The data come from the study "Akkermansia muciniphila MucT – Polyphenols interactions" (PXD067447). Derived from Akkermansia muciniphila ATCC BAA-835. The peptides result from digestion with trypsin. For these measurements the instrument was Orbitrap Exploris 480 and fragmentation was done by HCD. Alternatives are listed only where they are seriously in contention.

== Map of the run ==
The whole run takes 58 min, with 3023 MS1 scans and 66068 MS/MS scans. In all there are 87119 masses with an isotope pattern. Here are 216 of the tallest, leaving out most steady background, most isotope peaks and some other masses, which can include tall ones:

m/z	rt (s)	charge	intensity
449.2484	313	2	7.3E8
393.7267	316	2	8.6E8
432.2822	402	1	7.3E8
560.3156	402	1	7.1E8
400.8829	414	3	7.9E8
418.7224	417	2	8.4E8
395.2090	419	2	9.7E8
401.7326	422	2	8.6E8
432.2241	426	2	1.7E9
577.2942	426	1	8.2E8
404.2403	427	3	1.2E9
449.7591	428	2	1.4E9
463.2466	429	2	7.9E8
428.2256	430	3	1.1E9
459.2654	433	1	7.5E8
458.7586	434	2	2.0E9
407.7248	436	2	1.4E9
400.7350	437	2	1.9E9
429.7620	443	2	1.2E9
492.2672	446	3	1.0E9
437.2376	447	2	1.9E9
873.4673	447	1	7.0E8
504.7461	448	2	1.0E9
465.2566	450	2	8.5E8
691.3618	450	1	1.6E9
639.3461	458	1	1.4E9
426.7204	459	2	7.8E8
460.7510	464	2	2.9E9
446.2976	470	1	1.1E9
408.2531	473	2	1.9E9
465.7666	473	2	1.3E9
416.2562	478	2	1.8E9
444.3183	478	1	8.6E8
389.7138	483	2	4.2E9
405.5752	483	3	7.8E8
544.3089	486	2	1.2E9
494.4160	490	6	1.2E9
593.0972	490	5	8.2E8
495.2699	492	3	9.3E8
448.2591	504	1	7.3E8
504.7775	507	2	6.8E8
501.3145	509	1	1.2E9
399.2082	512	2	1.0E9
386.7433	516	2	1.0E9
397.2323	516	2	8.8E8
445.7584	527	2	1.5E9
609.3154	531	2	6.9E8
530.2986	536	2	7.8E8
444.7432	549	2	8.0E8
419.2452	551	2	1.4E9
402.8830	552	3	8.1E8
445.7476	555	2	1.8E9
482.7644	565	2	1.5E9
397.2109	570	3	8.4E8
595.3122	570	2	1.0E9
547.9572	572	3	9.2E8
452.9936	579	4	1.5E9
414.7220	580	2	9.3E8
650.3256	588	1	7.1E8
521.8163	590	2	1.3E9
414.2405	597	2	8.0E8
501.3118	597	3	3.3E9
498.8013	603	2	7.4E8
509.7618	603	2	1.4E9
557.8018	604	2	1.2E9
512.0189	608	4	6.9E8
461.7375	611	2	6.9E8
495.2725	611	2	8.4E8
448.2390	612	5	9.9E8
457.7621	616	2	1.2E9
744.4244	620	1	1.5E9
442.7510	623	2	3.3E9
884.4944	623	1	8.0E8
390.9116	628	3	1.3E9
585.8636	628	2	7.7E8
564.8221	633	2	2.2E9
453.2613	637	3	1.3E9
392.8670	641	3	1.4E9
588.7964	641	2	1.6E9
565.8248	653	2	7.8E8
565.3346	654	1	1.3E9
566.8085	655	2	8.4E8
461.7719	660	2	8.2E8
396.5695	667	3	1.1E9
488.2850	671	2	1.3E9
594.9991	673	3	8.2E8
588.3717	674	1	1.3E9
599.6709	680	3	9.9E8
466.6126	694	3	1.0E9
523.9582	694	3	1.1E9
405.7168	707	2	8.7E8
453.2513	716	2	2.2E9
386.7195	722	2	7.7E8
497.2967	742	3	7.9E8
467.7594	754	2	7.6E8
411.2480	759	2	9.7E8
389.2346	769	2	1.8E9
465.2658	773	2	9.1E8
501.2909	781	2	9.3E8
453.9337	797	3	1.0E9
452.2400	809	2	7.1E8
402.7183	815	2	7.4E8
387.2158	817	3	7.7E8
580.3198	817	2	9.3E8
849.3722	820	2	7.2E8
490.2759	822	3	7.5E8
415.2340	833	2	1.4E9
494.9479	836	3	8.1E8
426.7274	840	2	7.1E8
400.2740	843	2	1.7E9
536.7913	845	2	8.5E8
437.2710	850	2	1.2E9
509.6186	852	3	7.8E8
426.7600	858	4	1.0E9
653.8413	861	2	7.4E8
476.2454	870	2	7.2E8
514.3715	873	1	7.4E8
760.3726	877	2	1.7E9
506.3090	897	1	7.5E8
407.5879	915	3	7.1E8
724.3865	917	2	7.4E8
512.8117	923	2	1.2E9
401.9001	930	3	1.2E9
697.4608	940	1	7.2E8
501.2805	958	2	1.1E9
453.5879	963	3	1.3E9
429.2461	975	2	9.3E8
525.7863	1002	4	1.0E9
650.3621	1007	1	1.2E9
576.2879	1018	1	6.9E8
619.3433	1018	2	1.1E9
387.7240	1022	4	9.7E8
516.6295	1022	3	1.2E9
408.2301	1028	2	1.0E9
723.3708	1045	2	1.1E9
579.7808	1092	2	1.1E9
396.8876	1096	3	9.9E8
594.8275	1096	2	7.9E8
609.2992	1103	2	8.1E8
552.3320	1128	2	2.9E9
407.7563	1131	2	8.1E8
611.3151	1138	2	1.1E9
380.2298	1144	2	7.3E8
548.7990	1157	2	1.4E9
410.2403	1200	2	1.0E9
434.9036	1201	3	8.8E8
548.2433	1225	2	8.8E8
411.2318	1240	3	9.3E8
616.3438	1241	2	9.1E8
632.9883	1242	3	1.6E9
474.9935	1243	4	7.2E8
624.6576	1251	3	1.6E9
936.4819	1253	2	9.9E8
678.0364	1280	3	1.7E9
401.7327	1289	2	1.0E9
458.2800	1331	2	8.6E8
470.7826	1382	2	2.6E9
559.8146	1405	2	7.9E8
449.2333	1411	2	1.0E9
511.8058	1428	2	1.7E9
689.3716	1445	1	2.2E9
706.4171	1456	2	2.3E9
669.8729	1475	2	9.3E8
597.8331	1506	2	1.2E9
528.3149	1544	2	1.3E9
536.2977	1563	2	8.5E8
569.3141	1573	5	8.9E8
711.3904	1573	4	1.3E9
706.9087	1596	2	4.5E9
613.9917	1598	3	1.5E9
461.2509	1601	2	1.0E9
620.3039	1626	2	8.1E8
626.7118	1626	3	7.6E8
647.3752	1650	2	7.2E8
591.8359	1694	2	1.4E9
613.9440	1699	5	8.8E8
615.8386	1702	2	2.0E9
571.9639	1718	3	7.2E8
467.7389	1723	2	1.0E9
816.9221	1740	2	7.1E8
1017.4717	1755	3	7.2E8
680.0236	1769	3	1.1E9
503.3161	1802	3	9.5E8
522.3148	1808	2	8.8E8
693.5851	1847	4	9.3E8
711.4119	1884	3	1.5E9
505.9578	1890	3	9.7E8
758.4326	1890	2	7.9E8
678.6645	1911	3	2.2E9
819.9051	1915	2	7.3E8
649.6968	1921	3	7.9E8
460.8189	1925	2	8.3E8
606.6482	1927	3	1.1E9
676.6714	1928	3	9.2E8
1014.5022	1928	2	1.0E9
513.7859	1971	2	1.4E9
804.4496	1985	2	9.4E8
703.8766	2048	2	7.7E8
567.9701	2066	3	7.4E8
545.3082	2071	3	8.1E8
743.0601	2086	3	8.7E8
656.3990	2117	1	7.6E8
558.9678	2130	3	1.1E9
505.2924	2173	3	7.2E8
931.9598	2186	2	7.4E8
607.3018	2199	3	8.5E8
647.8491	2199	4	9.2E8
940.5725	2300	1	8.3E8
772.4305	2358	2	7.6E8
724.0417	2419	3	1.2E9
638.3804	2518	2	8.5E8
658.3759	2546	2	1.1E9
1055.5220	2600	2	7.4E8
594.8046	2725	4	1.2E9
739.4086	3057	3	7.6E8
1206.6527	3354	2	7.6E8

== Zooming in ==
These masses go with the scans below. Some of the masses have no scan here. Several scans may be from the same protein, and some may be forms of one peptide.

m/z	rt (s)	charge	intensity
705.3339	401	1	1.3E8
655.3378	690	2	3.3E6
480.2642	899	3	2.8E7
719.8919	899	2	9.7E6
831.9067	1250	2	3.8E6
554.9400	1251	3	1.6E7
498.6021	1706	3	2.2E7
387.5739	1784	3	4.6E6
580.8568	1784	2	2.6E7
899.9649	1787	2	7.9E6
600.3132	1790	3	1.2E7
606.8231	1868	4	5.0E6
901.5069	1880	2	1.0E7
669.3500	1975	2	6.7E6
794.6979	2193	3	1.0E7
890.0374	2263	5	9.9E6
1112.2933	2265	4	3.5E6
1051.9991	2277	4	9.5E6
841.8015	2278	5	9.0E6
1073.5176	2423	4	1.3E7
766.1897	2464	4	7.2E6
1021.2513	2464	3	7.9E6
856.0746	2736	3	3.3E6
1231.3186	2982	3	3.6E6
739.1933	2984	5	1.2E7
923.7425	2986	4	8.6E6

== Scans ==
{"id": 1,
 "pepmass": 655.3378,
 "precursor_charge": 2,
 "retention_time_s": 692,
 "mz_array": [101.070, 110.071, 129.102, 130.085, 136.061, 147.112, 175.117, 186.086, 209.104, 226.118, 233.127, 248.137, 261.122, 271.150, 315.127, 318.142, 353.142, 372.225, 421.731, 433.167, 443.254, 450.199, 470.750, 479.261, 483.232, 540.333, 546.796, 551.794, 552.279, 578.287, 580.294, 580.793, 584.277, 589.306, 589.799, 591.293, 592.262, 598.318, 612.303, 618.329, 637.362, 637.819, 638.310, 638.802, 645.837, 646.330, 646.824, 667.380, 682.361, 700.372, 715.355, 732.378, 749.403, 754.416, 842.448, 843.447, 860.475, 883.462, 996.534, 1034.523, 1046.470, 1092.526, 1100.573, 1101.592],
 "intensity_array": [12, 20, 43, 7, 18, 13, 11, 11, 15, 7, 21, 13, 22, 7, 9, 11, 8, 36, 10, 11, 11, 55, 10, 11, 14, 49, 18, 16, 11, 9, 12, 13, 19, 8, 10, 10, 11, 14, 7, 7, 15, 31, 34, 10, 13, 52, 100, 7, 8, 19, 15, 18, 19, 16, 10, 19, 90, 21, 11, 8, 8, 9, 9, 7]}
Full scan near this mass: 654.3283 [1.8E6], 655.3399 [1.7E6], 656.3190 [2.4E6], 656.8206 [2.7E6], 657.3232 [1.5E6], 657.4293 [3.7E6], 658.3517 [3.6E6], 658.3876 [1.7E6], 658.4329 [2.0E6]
Match: QFSRVNKPYGN (very high)
Protein: Argininosuccinate synthase (argG, B2UP27)
Identified fragments:
646.824 → p-NH3++
860.475 → b7
450.199 → y4
646.330 → p-H2O++
261.122 → int PY
233.127 → int PY-CO
843.447 → b7-NH3
732.378 → b6
551.794 → b9-H2O++
715.355 → b6-NH3
248.137 → a2
580.793 → b10-NH3++
101.070 → a1
580.294 → b10-H2O++
552.279 → b9-NH3++
433.167 → y4-NH3
479.261 → b8++
318.142 → int PYG
842.448 → b7-H2O
421.731 → b7-H2O++
470.750 → b8-NH3++
591.293 → y10++
578.287 → y5
589.306 → b10++
1034.523 → y9
353.142 → y3
618.329 → b5

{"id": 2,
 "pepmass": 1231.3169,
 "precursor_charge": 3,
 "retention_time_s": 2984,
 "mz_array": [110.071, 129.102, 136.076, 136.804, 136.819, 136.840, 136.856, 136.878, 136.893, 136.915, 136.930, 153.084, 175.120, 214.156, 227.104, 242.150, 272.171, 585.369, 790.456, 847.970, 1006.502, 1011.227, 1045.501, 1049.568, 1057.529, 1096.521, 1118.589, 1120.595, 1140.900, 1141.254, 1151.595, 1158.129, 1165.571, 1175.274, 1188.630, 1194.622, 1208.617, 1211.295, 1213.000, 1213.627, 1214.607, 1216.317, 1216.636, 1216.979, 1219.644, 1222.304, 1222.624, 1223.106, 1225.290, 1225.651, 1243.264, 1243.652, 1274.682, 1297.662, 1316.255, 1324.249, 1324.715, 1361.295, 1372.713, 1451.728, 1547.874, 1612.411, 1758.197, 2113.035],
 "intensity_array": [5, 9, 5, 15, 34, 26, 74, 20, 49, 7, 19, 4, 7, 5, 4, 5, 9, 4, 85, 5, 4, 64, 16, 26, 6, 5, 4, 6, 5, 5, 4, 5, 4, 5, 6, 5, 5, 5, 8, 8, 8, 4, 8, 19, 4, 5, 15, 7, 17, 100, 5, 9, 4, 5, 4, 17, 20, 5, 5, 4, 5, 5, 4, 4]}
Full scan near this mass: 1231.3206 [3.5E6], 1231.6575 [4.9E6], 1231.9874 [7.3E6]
Match: LGYPDDLRDYGIGAQILHDLGANQLRLLTNNPR (low)
Protein: Riboflavin biosynthesis protein RibBA (ribBA, B2UNE8), if the peptide is right
Identified fragments:
1225.651 → p-NH3+++
790.456 → y14++
1045.501 → b9
272.171 → y2
175.120 → y1
136.076 → Y immonium
242.150 → int IGA
110.071 → H immonium
847.970 → y15++
2113.035 → b19

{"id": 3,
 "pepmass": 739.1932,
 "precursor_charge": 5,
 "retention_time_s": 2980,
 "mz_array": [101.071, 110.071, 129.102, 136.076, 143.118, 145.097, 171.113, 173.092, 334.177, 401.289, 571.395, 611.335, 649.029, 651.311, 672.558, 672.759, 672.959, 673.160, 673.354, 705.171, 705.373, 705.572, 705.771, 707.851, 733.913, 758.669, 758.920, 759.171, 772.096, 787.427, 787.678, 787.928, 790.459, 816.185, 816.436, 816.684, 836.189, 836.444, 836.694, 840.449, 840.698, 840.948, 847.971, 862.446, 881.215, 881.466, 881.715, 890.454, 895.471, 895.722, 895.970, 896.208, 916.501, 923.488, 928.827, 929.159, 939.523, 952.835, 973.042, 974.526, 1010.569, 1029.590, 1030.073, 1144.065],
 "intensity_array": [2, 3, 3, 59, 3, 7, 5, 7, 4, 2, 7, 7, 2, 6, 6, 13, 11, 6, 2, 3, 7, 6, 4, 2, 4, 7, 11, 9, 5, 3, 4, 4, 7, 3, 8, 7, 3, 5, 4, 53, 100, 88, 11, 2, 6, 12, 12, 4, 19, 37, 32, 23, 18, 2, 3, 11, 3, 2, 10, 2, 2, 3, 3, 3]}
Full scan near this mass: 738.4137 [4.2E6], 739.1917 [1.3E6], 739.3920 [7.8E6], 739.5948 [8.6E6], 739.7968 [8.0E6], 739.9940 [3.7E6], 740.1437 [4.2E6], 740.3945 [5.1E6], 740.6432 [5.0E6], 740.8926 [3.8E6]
Match: LGYPDDLRDYGIGAQILHDLGANQLRLLTNNPR (high)
Protein: Riboflavin biosynthesis protein RibBA (ribBA, B2UNE8)
Identified fragments:
136.076 → Y immonium
916.501 → y16++
672.759 → y30^5 isotope
847.971 → y15++
672.959 → y30^5 2nd isotope
973.042 → y17++
611.335 → y16+++
790.459 → y14++
705.373 → y31^5 isotope
672.558 → y30^5
705.572 → y31^5 2nd isotope
673.160 → y30^5 3rd isotope
171.113 → b2
772.096 → y21+++
334.177 → b3
733.913 → y13++
705.771 → y31^5 3rd isotope
705.171 → y31^5
143.118 → a2
1029.590 → y18++
110.071 → H immonium
649.029 → y17+++
101.071 → Q immonium

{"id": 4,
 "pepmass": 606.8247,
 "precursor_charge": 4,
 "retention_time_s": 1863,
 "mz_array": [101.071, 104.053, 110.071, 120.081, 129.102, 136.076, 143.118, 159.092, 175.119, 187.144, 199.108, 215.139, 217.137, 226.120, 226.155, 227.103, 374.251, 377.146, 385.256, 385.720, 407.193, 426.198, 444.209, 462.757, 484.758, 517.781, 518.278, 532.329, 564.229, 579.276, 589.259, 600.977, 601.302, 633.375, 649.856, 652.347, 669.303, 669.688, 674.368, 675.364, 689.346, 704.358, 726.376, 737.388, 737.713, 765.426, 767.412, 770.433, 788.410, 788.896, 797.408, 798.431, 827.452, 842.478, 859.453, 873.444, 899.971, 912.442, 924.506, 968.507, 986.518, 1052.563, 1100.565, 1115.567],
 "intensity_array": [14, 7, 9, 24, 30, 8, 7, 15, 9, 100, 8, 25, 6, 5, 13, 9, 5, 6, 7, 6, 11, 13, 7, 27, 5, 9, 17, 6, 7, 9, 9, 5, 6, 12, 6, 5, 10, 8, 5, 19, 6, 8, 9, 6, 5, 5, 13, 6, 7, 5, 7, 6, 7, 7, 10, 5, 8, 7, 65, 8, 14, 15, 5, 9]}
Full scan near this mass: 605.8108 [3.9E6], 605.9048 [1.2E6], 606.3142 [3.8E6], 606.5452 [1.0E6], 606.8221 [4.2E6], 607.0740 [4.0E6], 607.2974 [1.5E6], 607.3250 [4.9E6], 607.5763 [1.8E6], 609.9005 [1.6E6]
Match: TLADPKATVNDFVQPGHTFPLR (very high)
Protein: Riboflavin biosynthesis protein RibBA (ribBA, B2UNE8)
Identified fragments:
187.144 → a2
924.506 → y8
462.757 → y8++
215.139 → b2
120.081 → F immonium
675.364 → y18+++
518.278 → y9-NH3++
1052.563 → y9
101.071 → Q immonium
226.155 → int PK
633.375 → y5
175.119 → y1
517.781 → y9-H2O++
110.071 → H immonium
899.971 → y16++
827.452 → y7
385.256 → y3
770.433 → y6
798.431 → b8
377.146 → int NDF
737.388 → y20+++
649.856 → y11++
385.720 → y6++
532.329 → y4
226.120 → int QP

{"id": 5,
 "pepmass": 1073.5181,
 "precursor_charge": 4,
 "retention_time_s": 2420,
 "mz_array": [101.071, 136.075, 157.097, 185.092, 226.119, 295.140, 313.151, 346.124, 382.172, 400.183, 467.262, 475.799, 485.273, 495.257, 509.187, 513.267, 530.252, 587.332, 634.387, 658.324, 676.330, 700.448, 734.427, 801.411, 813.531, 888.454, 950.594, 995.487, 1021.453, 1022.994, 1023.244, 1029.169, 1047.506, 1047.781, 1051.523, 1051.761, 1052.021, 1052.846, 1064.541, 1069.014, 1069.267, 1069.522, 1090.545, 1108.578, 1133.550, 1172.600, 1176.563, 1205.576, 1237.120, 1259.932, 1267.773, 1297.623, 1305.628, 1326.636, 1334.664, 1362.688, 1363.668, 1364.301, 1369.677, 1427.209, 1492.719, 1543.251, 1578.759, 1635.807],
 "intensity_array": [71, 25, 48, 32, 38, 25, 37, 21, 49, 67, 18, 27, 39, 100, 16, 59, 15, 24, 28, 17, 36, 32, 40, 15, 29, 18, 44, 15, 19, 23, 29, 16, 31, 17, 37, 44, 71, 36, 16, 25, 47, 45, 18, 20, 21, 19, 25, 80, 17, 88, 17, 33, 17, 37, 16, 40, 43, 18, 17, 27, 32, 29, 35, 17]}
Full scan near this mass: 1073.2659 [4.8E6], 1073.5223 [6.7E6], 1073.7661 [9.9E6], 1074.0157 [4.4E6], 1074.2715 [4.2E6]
Match: SPQSLYSEEIATMEGGHEELYNQNDAEGFIHLNGLRLK isolated at M+1 (moderate); alternatively SPQSLYSEEIATMEGGHEELYNQDDAEGFIHLNGLRLK (very low)
Another sequence also explains some of the peaks.
Protein: Argininosuccinate synthase (argG, B2UP27), if the peptide is right
Identified fragments (best match):
495.257 → b5-H2O
1259.932 → y33+++
1205.576 → b11
101.071 → Q immonium
400.183 → b4
513.267 → b5
382.172 → b4-H2O
157.097 → a2
1069.267 → p-NH3++++ isotope
1069.522 → p-NH3++++ 2nd isotope
950.594 → y8
734.427 → y13++
1362.688 → y24++
485.273 → a5
226.119 → int PQ
313.151 → b3
1326.636 → y35+++
676.330 → b6
1052.846 → y28+++
1578.759 → y28++
1297.623 → y34+++
700.448 → y6
185.092 → b2
1492.719 → y26++
813.531 → y7
1543.251 → y27++
634.387 → y11++
475.799 → y8++
1427.209 → y25++
136.075 → Y immonium
1176.563 → y31+++
1069.014 → p-NH3++++
295.140 → b3-H2O
1133.550 → y30+++
346.124 → int SEE
1021.453 → b9
1172.600 → y20++
1090.545 → y29+++
1237.120 → y21++
658.324 → b6-H2O
1267.773 → y11
1029.169 → y27+++
509.187 → int YSEE
995.487 → y26+++

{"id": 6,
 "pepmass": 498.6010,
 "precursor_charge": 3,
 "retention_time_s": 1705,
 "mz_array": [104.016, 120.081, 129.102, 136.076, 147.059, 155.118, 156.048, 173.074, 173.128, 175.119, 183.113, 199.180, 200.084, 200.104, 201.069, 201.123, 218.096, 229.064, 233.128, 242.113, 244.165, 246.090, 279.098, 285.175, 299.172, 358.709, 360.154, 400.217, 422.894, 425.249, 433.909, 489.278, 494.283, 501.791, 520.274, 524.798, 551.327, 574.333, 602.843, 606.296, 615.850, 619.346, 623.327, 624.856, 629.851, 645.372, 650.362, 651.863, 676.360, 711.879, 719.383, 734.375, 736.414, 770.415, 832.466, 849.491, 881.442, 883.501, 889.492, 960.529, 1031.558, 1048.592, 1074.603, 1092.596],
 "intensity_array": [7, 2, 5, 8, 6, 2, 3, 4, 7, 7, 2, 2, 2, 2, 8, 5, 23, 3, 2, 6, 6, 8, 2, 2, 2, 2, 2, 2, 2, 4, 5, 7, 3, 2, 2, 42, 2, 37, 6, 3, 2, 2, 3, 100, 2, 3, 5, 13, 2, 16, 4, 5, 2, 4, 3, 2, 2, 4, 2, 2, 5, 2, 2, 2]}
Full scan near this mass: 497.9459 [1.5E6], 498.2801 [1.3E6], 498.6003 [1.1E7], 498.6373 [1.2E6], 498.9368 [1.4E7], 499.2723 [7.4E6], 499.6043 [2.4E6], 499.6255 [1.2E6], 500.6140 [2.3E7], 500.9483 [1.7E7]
Match: AC[Propionamide]TVAQLIEYRR (moderate)
Protein: Riboflavin biosynthesis protein RibBA (ribBA, B2UNE8), if the peptide is right
Identified fragments:
624.856 → y10++
524.798 → y8++
574.333 → y9++
218.096 → a2
711.879 → y11++
136.076 → Y immonium
246.090 → b2
489.278 → y7++
173.128 → int TV-CO
175.119 → y1
201.123 → int TV
1031.558 → y8-NH3
719.383 → y5-NH3
425.249 → y6++
832.466 → y6-NH3
606.296 → y4-NH3
494.283 → y3
623.327 → y4
849.491 → y6
615.850 → y10-H2O++
736.414 → y5
1048.592 → y8
200.104 → int AQ
299.172 → int VAQ
960.529 → y7-NH3
400.217 → int TVAQ
183.113 → int TV-H2O

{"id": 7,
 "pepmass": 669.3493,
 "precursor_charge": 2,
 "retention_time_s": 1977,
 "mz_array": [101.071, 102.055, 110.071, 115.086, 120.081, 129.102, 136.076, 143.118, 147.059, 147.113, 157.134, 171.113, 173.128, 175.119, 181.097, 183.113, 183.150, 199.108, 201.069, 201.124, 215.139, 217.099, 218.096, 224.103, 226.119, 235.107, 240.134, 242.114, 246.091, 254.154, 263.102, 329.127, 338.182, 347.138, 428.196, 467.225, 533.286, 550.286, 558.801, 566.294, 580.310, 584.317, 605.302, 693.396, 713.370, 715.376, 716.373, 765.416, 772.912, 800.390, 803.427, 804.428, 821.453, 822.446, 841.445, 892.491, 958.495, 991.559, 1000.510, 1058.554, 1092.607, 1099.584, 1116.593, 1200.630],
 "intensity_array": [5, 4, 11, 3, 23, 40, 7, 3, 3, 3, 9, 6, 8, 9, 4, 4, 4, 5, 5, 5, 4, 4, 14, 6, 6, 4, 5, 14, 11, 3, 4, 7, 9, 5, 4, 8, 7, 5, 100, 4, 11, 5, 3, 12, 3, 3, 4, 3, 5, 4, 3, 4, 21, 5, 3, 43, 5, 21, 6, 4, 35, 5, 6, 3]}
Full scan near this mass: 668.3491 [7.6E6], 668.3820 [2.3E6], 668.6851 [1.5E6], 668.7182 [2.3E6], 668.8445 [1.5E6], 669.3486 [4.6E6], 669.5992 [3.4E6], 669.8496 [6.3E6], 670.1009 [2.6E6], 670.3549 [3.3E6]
Match: AC[Propionamide]TVAQLIEYR (moderate)
Protein: Riboflavin biosynthesis protein RibBA (ribBA, B2UNE8), if the peptide is right
Identified fragments:
892.491 → y7
1092.607 → y9
821.453 → y6
991.559 → y8
218.096 → a2
693.396 → y5
580.310 → y4
246.091 → b2
338.182 → y2
175.119 → y1
467.225 → y3
329.127 → b3-H2O
136.076 → Y immonium
1000.510 → b9
347.138 → b3
101.071 → Q immonium
428.196 → b4-H2O
102.055 → E immonium
804.428 → y6-NH3

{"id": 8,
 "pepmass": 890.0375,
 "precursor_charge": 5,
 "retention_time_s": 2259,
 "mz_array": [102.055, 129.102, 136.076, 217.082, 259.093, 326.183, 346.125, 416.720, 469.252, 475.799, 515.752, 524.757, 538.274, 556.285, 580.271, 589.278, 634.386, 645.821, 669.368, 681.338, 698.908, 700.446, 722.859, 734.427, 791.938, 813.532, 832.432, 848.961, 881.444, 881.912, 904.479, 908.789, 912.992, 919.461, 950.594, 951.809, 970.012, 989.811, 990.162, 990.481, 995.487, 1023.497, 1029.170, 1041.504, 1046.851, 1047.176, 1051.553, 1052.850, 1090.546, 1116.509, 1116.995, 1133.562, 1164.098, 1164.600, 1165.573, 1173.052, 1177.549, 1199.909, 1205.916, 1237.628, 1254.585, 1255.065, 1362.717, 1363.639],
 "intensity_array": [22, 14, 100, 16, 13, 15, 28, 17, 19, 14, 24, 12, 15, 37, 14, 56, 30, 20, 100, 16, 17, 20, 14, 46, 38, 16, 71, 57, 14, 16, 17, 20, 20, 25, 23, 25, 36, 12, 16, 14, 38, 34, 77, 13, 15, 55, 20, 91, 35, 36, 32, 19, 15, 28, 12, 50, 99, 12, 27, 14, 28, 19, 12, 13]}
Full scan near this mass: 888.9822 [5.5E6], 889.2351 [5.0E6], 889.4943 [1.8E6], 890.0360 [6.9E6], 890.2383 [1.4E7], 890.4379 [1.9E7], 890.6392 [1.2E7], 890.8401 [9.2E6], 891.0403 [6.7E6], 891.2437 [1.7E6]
Match: RSPQSLYSEEIATMEGGHEELYNQNDAEGFIHLNGLRLK (very high)
Protein: Argininosuccinate synthase (argG, B2UP27)
Identified fragments:
136.076 → Y immonium
669.368 → b6
1177.549 → b10
1052.850 → y28+++
1029.170 → y27+++
832.432 → b7
848.961 → y15++
589.278 → b10++
1173.052 → b21++
734.427 → y13++
995.487 → y26+++
791.938 → y14++
556.285 → b5
1116.509 → b20++
970.012 → y17++
1090.546 → y29+++
634.386 → y11++
1254.585 → b22++
346.125 → int SEE
1164.600 → y20-NH3++ isotope
919.461 → b8
951.809 → y25+++
515.752 → b9-H2O++
950.594 → y8
102.055 → E immonium
908.789 → y24+++
1051.553 → y18++
700.446 → y6
912.992 → y16++
645.821 → b11++
1133.562 → y30+++
469.252 → b4
904.479 → y16-NH3++
416.720 → b7++
698.908 → y12++
217.082 → int SE
813.532 → y7
681.338 → b12++
881.912 → b16-NH3++
1164.098 → y20-NH3++
538.274 → b5-H2O
326.183 → b6-H2O++
475.799 → y8++
580.271 → b10-H2O++
722.859 → b13-H2O++
129.102 → y1-H2O
259.093 → int EE
524.757 → b9++

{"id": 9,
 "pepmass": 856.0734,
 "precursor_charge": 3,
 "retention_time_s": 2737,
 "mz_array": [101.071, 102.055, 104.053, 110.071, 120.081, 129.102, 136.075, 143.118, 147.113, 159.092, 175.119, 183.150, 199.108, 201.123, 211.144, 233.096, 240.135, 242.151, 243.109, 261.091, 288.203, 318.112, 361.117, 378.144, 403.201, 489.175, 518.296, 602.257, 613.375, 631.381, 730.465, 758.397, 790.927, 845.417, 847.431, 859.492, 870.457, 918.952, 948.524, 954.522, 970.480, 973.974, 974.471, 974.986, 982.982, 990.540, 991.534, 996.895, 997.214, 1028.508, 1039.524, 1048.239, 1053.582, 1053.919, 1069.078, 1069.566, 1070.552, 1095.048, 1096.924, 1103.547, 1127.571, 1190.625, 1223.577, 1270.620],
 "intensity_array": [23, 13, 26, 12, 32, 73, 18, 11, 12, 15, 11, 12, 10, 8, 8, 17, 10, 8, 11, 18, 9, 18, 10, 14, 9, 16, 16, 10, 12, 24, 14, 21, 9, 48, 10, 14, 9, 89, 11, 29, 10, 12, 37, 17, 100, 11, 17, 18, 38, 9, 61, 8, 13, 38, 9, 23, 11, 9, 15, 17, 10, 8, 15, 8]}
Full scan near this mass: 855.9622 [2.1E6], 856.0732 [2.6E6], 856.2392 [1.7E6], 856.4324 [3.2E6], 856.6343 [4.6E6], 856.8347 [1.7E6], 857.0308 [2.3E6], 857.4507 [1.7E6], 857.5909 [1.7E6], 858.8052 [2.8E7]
Match: MDNQLQFC[Propionamide]TVEEAVEEIRQGR (low)
Protein: Riboflavin biosynthesis protein RibBA (ribBA, B2UNE8), if the peptide is right
Identified fragments:
982.982 → y16++
918.952 → y15++
1039.524 → y17++
845.417 → y14++
974.471 → y16-NH3++
120.081 → F immonium
104.053 → M immonium
101.071 → Q immonium
758.397 → y13++
1103.547 → y18++
489.175 → b4
102.055 → E immonium
973.974 → y16-H2O++
243.109 → int NQ
175.119 → y1
361.117 → b3
602.257 → b5
870.457 → y7-NH3
1095.048 → y18-NH3++
242.151 → int QL
201.123 → int TV

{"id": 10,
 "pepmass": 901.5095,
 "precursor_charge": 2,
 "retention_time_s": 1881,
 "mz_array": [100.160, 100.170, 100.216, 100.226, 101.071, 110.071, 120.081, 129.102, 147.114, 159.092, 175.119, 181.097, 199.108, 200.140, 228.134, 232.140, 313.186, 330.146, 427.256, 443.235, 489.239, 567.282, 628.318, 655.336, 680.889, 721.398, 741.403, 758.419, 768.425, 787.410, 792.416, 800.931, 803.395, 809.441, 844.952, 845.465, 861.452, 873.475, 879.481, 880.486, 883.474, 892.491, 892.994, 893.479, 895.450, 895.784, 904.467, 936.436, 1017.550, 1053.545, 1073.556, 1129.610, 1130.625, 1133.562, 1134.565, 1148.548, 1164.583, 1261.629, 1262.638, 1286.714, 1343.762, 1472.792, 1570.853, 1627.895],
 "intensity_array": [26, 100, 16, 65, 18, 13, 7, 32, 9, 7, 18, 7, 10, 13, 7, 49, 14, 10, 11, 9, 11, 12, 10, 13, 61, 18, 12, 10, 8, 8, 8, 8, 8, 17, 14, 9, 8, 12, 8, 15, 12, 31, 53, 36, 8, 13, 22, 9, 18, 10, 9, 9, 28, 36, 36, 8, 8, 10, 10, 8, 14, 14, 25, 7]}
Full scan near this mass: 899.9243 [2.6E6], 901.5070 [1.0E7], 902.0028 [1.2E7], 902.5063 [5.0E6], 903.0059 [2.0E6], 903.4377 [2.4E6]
Match: IAQEGGVLLYLRQEGR (high)
Protein: Riboflavin biosynthesis protein RibBA (ribBA, B2UNE8)
Identified fragments:
680.889 → y12++
892.994 → p-NH3++
232.140 → y2
892.491 → p-H2O++
1130.625 → y9-NH3
1570.853 → b14
904.467 → y7-NH3
175.119 → y1
101.071 → Q immonium
1017.550 → y8-NH3
721.398 → b13++
809.441 → y14++
313.186 → b3
1343.762 → y12-NH3
844.952 → y15++
1472.792 → y13-NH3
655.336 → b7
741.403 → y6-NH3
489.239 → y4
758.419 → y6
628.318 → y5-NH3
800.931 → y14-NH3++
768.425 → b8
1286.714 → y11-NH3
1627.895 → b15

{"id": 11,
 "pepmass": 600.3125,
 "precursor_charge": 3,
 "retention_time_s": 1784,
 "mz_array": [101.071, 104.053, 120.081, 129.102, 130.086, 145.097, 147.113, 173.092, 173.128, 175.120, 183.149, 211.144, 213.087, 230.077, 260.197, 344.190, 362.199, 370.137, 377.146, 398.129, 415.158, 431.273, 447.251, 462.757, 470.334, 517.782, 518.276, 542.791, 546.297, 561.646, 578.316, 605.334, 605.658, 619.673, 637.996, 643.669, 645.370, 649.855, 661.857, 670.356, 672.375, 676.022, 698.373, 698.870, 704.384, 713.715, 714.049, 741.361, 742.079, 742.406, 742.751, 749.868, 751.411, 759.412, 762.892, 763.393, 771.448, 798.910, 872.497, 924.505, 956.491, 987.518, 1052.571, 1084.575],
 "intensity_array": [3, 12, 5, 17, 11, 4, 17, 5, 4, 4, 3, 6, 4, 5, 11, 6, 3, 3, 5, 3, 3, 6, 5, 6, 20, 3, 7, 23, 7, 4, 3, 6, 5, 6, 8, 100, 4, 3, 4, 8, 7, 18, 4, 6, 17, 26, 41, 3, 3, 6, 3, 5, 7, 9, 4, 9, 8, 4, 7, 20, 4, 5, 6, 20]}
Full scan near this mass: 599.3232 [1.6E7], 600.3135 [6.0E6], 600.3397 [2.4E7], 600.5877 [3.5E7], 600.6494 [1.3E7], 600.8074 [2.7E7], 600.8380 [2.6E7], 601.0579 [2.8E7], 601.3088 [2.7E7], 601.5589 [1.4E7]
Compared with scan 4, the neutral mass is about 625.35 Da lighter. Recurring here: that scan's y1, y8, y8++, y9 and y11++.
Match: ATVNDFVQPGHTFPLR (high)
Protein: Riboflavin biosynthesis protein RibBA (ribBA, B2UNE8)
Identified fragments:
924.505 → y8
518.276 → y9-NH3++
462.757 → y8++
1052.571 → y9
120.081 → F immonium
173.092 → b2
175.120 → y1
145.097 → a2
517.782 → y9-H2O++
101.071 → Q immonium
649.855 → y11++
Looks chimeric with: MKIALDVMGGDNAPDINVDGAKR (4+, m/z 600.81): y4 431.273, y5 546.297, y6 645.370, b6 672.375, y7 759.412, b7 771.448, y8 872.497, y9 987.518, y10 1084.575

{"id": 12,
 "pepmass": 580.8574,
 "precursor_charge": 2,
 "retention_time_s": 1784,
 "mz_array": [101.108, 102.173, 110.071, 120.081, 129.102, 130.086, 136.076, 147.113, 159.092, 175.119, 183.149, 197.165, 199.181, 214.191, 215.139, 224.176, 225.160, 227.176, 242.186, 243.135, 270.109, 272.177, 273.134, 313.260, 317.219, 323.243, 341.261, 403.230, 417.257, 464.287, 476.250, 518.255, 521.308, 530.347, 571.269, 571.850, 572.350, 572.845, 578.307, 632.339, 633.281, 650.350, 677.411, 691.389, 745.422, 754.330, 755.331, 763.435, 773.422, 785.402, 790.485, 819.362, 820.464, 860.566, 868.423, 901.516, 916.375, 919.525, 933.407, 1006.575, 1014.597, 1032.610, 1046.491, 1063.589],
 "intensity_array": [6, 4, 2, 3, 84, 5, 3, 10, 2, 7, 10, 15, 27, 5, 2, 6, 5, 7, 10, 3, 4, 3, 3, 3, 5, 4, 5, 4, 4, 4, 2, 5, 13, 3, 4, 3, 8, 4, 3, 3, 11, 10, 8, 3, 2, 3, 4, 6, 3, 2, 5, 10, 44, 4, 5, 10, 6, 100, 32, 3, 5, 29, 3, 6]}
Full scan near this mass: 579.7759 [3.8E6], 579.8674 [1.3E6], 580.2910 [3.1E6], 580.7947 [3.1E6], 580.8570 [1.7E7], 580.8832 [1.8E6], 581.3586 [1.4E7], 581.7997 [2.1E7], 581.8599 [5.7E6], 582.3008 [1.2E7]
Match: KIVGLEGFGIK (very high)
Protein: Riboflavin biosynthesis protein RibBA (ribBA, B2UNE8)
Identified fragments:
919.525 → y9
129.102 → y1-H2O
820.464 → y8
1032.610 → y10
521.308 → y5
242.186 → b2
901.516 → b9
147.113 → y1
650.350 → y6
101.108 → a1
763.435 → y7
224.176 → b2-H2O
317.219 → y3
225.160 → b2-NH3
130.086 → y1-NH3
214.191 → a2
1014.597 → b10
464.287 → y4
323.243 → b3-H2O
313.260 → a3
243.135 → int LE
632.339 → y6-H2O
571.850 → p-H2O++
120.081 → F immonium
745.422 → y7-H2O
215.139 → int LE-CO

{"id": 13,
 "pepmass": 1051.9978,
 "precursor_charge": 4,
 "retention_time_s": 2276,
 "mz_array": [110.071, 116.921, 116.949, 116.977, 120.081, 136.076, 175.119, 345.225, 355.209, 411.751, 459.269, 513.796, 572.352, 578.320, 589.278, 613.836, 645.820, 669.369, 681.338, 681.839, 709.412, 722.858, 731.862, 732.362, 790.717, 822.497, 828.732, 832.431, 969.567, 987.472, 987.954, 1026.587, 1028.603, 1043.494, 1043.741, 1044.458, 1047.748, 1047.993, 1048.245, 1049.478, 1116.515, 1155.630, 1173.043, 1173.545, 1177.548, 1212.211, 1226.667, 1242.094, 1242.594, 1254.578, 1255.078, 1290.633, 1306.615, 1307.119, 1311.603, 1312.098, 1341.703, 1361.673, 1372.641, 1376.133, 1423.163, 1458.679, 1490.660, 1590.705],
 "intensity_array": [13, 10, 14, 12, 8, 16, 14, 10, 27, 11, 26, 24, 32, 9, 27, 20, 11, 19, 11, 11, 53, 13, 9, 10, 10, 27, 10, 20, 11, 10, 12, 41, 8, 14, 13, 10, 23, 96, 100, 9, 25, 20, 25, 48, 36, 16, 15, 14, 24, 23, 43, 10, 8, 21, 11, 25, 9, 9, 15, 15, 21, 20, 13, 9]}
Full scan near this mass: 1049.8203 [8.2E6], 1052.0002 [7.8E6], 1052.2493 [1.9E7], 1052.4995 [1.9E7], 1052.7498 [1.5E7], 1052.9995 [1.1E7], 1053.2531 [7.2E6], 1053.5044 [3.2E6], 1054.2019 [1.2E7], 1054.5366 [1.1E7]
Compared with scan 8, this peptide measures about 241.19 Da lighter. Recurring here: scan 8's b6, b7, b10, b10++, b11++, b12++, b21++ and b22++. Shifted by that mass, divided by the ion's charge: scan 8's y6 to 459.269 (y4 here), y7 to 572.352 (y5 here), y8 to 709.412 (y6 here), y8++ to 355.209 (y6++ here), y11++ to 513.796 (y9++ here).
Match: RSPQSLYSEEIATMEGGHEELYNQNDAEGFIHLNGLR (very high)
Protein: Argininosuccinate synthase (argG, B2UP27)
Identified fragments:
1048.245 → p-NH3++++ 2nd isotope
1047.993 → p-NH3++++ isotope
709.412 → y6
1173.545 → b21++ isotope
1255.078 → b22++ isotope
1026.587 → y9
1177.548 → b10
572.352 → y5
355.209 → y6++
822.497 → y7
589.278 → b10++
459.269 → y4
1173.043 → b21++
1312.098 → b23++ isotope
513.796 → y9++
1242.594 → y22++ isotope
1254.578 → b22++
1047.748 → p-NH3++++
1307.119 → y23++ isotope
613.836 → y11++
832.431 → b7
1155.630 → y10
669.369 → b6
136.076 → Y immonium
1226.667 → y11
175.119 → y1
1242.094 → y22++
110.071 → H immonium
722.858 → b13-H2O++
681.839 → b12++ isotope
645.820 → b11++
1311.603 → b23++
969.567 → y8
411.751 → y7++
681.338 → b12++
732.362 → b13++ isotope
345.225 → y3
1290.633 → b11
1361.673 → b12
731.862 → b13++
578.320 → y10++
1341.703 → y12
120.081 → F immonium
1306.615 → y23++

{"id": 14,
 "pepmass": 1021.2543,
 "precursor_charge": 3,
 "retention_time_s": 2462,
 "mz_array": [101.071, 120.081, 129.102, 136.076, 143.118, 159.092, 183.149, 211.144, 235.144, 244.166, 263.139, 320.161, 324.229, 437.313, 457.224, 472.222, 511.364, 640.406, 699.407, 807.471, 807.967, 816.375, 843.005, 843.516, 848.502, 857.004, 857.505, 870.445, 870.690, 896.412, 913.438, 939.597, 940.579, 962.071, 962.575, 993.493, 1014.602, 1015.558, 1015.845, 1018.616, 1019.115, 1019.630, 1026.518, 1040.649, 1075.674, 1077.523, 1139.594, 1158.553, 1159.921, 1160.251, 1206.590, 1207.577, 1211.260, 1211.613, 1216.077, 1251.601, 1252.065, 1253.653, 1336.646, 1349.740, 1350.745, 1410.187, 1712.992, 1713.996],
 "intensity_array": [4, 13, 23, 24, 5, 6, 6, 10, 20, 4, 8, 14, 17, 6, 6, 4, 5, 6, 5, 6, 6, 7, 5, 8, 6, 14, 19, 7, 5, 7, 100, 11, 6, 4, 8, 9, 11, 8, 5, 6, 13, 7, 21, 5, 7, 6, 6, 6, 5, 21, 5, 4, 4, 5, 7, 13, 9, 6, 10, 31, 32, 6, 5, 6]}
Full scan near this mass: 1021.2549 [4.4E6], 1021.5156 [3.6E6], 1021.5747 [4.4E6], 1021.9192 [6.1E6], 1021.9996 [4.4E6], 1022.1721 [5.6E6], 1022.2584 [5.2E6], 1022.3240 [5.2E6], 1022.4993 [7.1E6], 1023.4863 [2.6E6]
Match: KIVGLEGFGIKITEQVPLIIPPNEQNSK (high)
Protein: Riboflavin biosynthesis protein RibBA (ribBA, B2UNE8)
Identified fragments:
913.438 → y8
1350.745 → y12 isotope
1349.740 → y12
129.102 → y1-H2O
1026.518 → y9
857.505 → b16++ isotope
324.229 → b3-NH3
857.004 → b16++
1019.115 → b19++ isotope
120.081 → F immonium
1014.602 → b10
211.144 → int PL
1015.558 → p-NH3+++
962.575 → b18++ isotope
896.412 → y8-NH3
816.375 → y7
183.149 → int PL-CO
1713.996 → b16 isotope
457.224 → y8++
807.967 → b15++ isotope
437.313 → int PLII
848.502 → b16-NH3++
1018.616 → b19++
1139.594 → y10
807.471 → b15++
640.406 → b6
1712.992 → b16
511.364 → b5
101.071 → Q immonium
962.071 → b18++

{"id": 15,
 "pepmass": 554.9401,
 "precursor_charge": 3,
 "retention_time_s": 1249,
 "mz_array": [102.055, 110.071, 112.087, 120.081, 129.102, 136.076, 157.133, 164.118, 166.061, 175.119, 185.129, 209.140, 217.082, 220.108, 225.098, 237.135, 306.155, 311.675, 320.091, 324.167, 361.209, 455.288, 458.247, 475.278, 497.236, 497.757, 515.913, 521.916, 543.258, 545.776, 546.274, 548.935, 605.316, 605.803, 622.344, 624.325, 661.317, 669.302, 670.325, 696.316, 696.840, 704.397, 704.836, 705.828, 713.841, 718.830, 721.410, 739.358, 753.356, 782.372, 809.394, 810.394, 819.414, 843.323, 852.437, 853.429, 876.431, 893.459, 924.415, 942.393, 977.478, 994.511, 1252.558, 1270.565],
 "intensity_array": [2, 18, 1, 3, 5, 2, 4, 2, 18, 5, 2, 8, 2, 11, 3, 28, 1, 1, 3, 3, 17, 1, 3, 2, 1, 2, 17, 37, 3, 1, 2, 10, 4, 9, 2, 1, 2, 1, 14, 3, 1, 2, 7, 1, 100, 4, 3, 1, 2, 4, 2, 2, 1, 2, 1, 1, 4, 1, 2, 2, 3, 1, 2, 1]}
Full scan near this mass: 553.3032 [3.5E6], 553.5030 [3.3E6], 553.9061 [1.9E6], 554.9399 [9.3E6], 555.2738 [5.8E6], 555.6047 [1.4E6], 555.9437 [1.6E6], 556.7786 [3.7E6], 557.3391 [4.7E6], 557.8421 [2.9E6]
Match: VHSECLTGDVFGSRR (very high)
Protein: Riboflavin biosynthesis protein RibBA (ribBA, B2UNE8)
Identified fragments:
713.841 → y13++
521.916 → y14+++
237.135 → b2
110.071 → H immonium
361.209 → y6++
670.325 → y12++
548.935 → p-H2O+++
605.803 → y11++
209.140 → a2
704.836 → y13-H2O++
175.119 → y1
782.372 → y14++
605.316 → y5-NH3
876.431 → y8-NH3
721.410 → y6
320.091 → int SEC
225.098 → int HS
458.247 → y4-NH3
977.478 → y9-NH3
120.081 → F immonium
324.167 → b3
497.757 → y9++
661.317 → y12-H2O++
942.393 → b9
102.055 → E immonium
217.082 → int SE
475.278 → y4
622.344 → y5
112.087 → R-NH3 immonium
994.511 → y9
893.459 → y8
311.675 → y5++
306.155 → b3-H2O
669.302 → b6
819.414 → y7-NH3

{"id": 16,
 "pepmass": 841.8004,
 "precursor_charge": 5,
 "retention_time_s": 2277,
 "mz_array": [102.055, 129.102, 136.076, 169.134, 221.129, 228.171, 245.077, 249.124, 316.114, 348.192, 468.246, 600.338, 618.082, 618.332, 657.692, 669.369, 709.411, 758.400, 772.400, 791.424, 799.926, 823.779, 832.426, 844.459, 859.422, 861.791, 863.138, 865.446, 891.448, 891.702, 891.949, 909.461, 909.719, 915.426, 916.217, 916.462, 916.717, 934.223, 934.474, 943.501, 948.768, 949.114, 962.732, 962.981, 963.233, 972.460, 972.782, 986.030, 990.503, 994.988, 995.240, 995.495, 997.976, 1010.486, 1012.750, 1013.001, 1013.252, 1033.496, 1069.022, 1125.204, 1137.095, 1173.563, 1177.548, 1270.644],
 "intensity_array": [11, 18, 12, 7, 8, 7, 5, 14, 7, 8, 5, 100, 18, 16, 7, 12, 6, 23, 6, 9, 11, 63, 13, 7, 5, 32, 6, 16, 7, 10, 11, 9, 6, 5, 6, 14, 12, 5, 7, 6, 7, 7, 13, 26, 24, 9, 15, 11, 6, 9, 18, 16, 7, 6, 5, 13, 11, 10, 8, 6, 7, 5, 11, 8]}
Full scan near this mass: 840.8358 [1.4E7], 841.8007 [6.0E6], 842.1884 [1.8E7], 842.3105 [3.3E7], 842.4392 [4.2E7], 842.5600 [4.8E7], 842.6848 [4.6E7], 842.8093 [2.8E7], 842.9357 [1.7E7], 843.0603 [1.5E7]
The same neutral mass as scan 13, in a different charge state and at about the same time. The peaks in common include that scan's b6, b7, b10 and y6.
Match: RSPQSLYSEEIATMEGGHEELYNQNDAEGFIHLNGLR (low)
Protein: Argininosuccinate synthase (argG, B2UP27), if the peptide is right
Identified fragments:
832.426 → b7
136.076 → Y immonium
669.369 → b6
102.055 → E immonium
1177.548 → b10
972.460 → y26+++
948.768 → y25+++
709.411 → y6
1125.204 → y30+++

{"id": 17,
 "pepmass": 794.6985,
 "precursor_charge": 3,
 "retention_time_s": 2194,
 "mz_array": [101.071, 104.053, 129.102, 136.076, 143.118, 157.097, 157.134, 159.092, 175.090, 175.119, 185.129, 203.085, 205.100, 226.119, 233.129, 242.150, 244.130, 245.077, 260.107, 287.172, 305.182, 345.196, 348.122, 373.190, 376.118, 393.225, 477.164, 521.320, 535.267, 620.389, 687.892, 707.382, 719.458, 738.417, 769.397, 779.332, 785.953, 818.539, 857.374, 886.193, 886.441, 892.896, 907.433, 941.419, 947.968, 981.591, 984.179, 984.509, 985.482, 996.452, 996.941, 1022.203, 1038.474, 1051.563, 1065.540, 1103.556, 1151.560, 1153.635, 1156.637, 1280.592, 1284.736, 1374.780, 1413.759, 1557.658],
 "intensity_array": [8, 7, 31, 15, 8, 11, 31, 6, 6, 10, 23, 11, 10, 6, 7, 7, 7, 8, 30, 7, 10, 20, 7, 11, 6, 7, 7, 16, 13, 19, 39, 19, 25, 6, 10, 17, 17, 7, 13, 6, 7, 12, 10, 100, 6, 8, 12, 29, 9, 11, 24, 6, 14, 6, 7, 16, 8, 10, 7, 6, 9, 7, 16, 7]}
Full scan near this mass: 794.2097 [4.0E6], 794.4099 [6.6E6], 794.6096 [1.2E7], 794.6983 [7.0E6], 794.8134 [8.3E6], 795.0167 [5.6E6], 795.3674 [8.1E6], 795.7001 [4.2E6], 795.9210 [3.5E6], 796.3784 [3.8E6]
Match: MAGLQPAGVCC[Propionamide]EIMKEDGTMAR (moderate)
Protein: Riboflavin biosynthesis protein RibBA (ribBA, B2UNE8), if the peptide is right
Identified fragments:
941.419 → y17++
260.107 → b3
996.941 → y18-NH3++
345.196 → a4
779.332 → y7
1038.474 → y9
535.267 → y5
857.374 → y15++
892.896 → y16++
203.085 → b2
373.190 → b4
996.452 → y18-H2O++
175.119 → y1
907.433 → y8
101.071 → Q immonium
1151.560 → y10
1557.658 → y13
104.053 → M immonium
242.150 → int AGL
175.090 → a2
1280.592 → y11
226.119 → int PAG

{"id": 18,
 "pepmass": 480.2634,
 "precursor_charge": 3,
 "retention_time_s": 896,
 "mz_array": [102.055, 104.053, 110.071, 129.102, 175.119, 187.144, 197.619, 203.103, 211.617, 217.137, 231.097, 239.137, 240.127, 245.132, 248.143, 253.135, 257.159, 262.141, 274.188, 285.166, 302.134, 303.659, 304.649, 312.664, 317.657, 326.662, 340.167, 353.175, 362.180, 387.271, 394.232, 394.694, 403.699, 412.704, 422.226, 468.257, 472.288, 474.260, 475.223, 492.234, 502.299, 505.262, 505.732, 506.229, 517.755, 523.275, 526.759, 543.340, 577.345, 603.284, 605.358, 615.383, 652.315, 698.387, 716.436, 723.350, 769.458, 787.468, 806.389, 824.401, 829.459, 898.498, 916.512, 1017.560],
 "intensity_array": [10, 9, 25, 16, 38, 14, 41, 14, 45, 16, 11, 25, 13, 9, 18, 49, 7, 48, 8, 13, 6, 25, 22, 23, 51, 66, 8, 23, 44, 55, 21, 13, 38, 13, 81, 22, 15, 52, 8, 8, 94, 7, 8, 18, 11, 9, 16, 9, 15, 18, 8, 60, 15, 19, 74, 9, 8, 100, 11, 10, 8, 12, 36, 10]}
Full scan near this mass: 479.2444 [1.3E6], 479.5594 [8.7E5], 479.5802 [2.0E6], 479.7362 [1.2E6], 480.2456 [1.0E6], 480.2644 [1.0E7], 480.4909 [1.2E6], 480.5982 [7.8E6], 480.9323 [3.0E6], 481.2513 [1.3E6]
Match: RAGHTEATIDLVR (very high)
Protein: Riboflavin biosynthesis protein RibBA (ribBA, B2UNE8)
Identified fragments:
787.468 → y7
502.299 → y4
422.226 → b4
716.436 → y6
326.662 → b6++
615.383 → y5
387.271 → y3
474.260 → p-H2O+++
317.657 → b6-H2O++
253.135 → b5-H2O++
262.141 → b5++
211.617 → b4++
362.180 → b7++
175.119 → y1
403.699 → b8-H2O++
916.512 → y8
110.071 → H immonium
353.175 → b7-H2O++
394.232 → a4
526.759 → b10++
652.315 → b6
203.103 → b4-NH3++
285.166 → b3
412.704 → b8++
898.498 → y8-H2O
231.097 → int TE
517.755 → b10-H2O++
806.389 → b8-H2O
102.055 → E immonium
824.401 → b8
1017.560 → y9
723.350 → b7
523.275 → b5
274.188 → y2
769.458 → y7-H2O
257.159 → y2-NH3
505.262 → b5-H2O
302.134 → int TEA

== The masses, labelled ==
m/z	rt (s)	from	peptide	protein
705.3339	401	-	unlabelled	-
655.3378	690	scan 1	QFSRVNKPYGN	argG
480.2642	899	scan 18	RAGHTEATIDLVR	ribBA
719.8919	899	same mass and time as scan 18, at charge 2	RAGHTEATIDLVR	ribBA
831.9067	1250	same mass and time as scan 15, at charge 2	VHSECLTGDVFGSRR	ribBA
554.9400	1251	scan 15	VHSECLTGDVFGSRR	ribBA
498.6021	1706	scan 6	AC[Propionamide]TVAQLIEYRR (uncertain)	ribBA, if the peptide is right
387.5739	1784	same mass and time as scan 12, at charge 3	KIVGLEGFGIK	ribBA
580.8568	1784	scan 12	KIVGLEGFGIK	ribBA
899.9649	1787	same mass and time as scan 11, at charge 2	ATVNDFVQPGHTFPLR	ribBA
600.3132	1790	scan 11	ATVNDFVQPGHTFPLR	ribBA
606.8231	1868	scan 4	TLADPKATVNDFVQPGHTFPLR	ribBA
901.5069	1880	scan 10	IAQEGGVLLYLRQEGR	ribBA
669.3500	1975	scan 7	AC[Propionamide]TVAQLIEYR (uncertain)	ribBA, if the peptide is right
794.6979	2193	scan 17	MAGLQPAGVCC[Propionamide]EIMKEDGTMAR (uncertain)	ribBA, if the peptide is right
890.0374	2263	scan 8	RSPQSLYSEEIATMEGGHEELYNQNDAEGFIHLNGLRLK	argG
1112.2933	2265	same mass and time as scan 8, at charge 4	RSPQSLYSEEIATMEGGHEELYNQNDAEGFIHLNGLRLK	argG
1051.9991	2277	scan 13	RSPQSLYSEEIATMEGGHEELYNQNDAEGFIHLNGLR	argG
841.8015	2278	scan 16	RSPQSLYSEEIATMEGGHEELYNQNDAEGFIHLNGLR (uncertain)	argG, if the peptide is right
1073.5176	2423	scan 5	SPQSLYSEEIATMEGGHEELYNQNDAEGFIHLNGLRLK isolated at M+1 (uncertain)	argG, if the peptide is right
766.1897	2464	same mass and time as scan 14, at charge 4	KIVGLEGFGIKITEQVPLIIPPNEQNSK	ribBA
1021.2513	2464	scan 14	KIVGLEGFGIKITEQVPLIIPPNEQNSK	ribBA
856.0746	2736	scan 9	MDNQLQFC[Propionamide]TVEEAVEEIRQGR (only a guess)	ribBA, if the peptide is right
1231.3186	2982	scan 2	LGYPDDLRDYGIGAQILHDLGANQLRLLTNNPR (uncertain)	ribBA, if the peptide is right
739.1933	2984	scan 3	LGYPDDLRDYGIGAQILHDLGANQLRLLTNNPR	ribBA
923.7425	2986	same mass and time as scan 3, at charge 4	LGYPDDLRDYGIGAQILHDLGANQLRLLTNNPR	ribBA

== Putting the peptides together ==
- Scans 1, 8 and 13: 3 peptides of Argininosuccinate synthase (argG, B2UP27). These scans cover residues 381-430 of its 430 residues. Scans 5 and 16 may belong here too.
- Scans 3, 4, 10, 11, 12, 14, 15 and 18: 8 peptides of Riboflavin biosynthesis protein RibBA (ribBA, B2UNE8). These scans cover residues 114-135, 144-156, 257-271, 285-300 and 327-387 of its 400 residues. Scans 2, 6, 7, 9 and 17 may belong here too.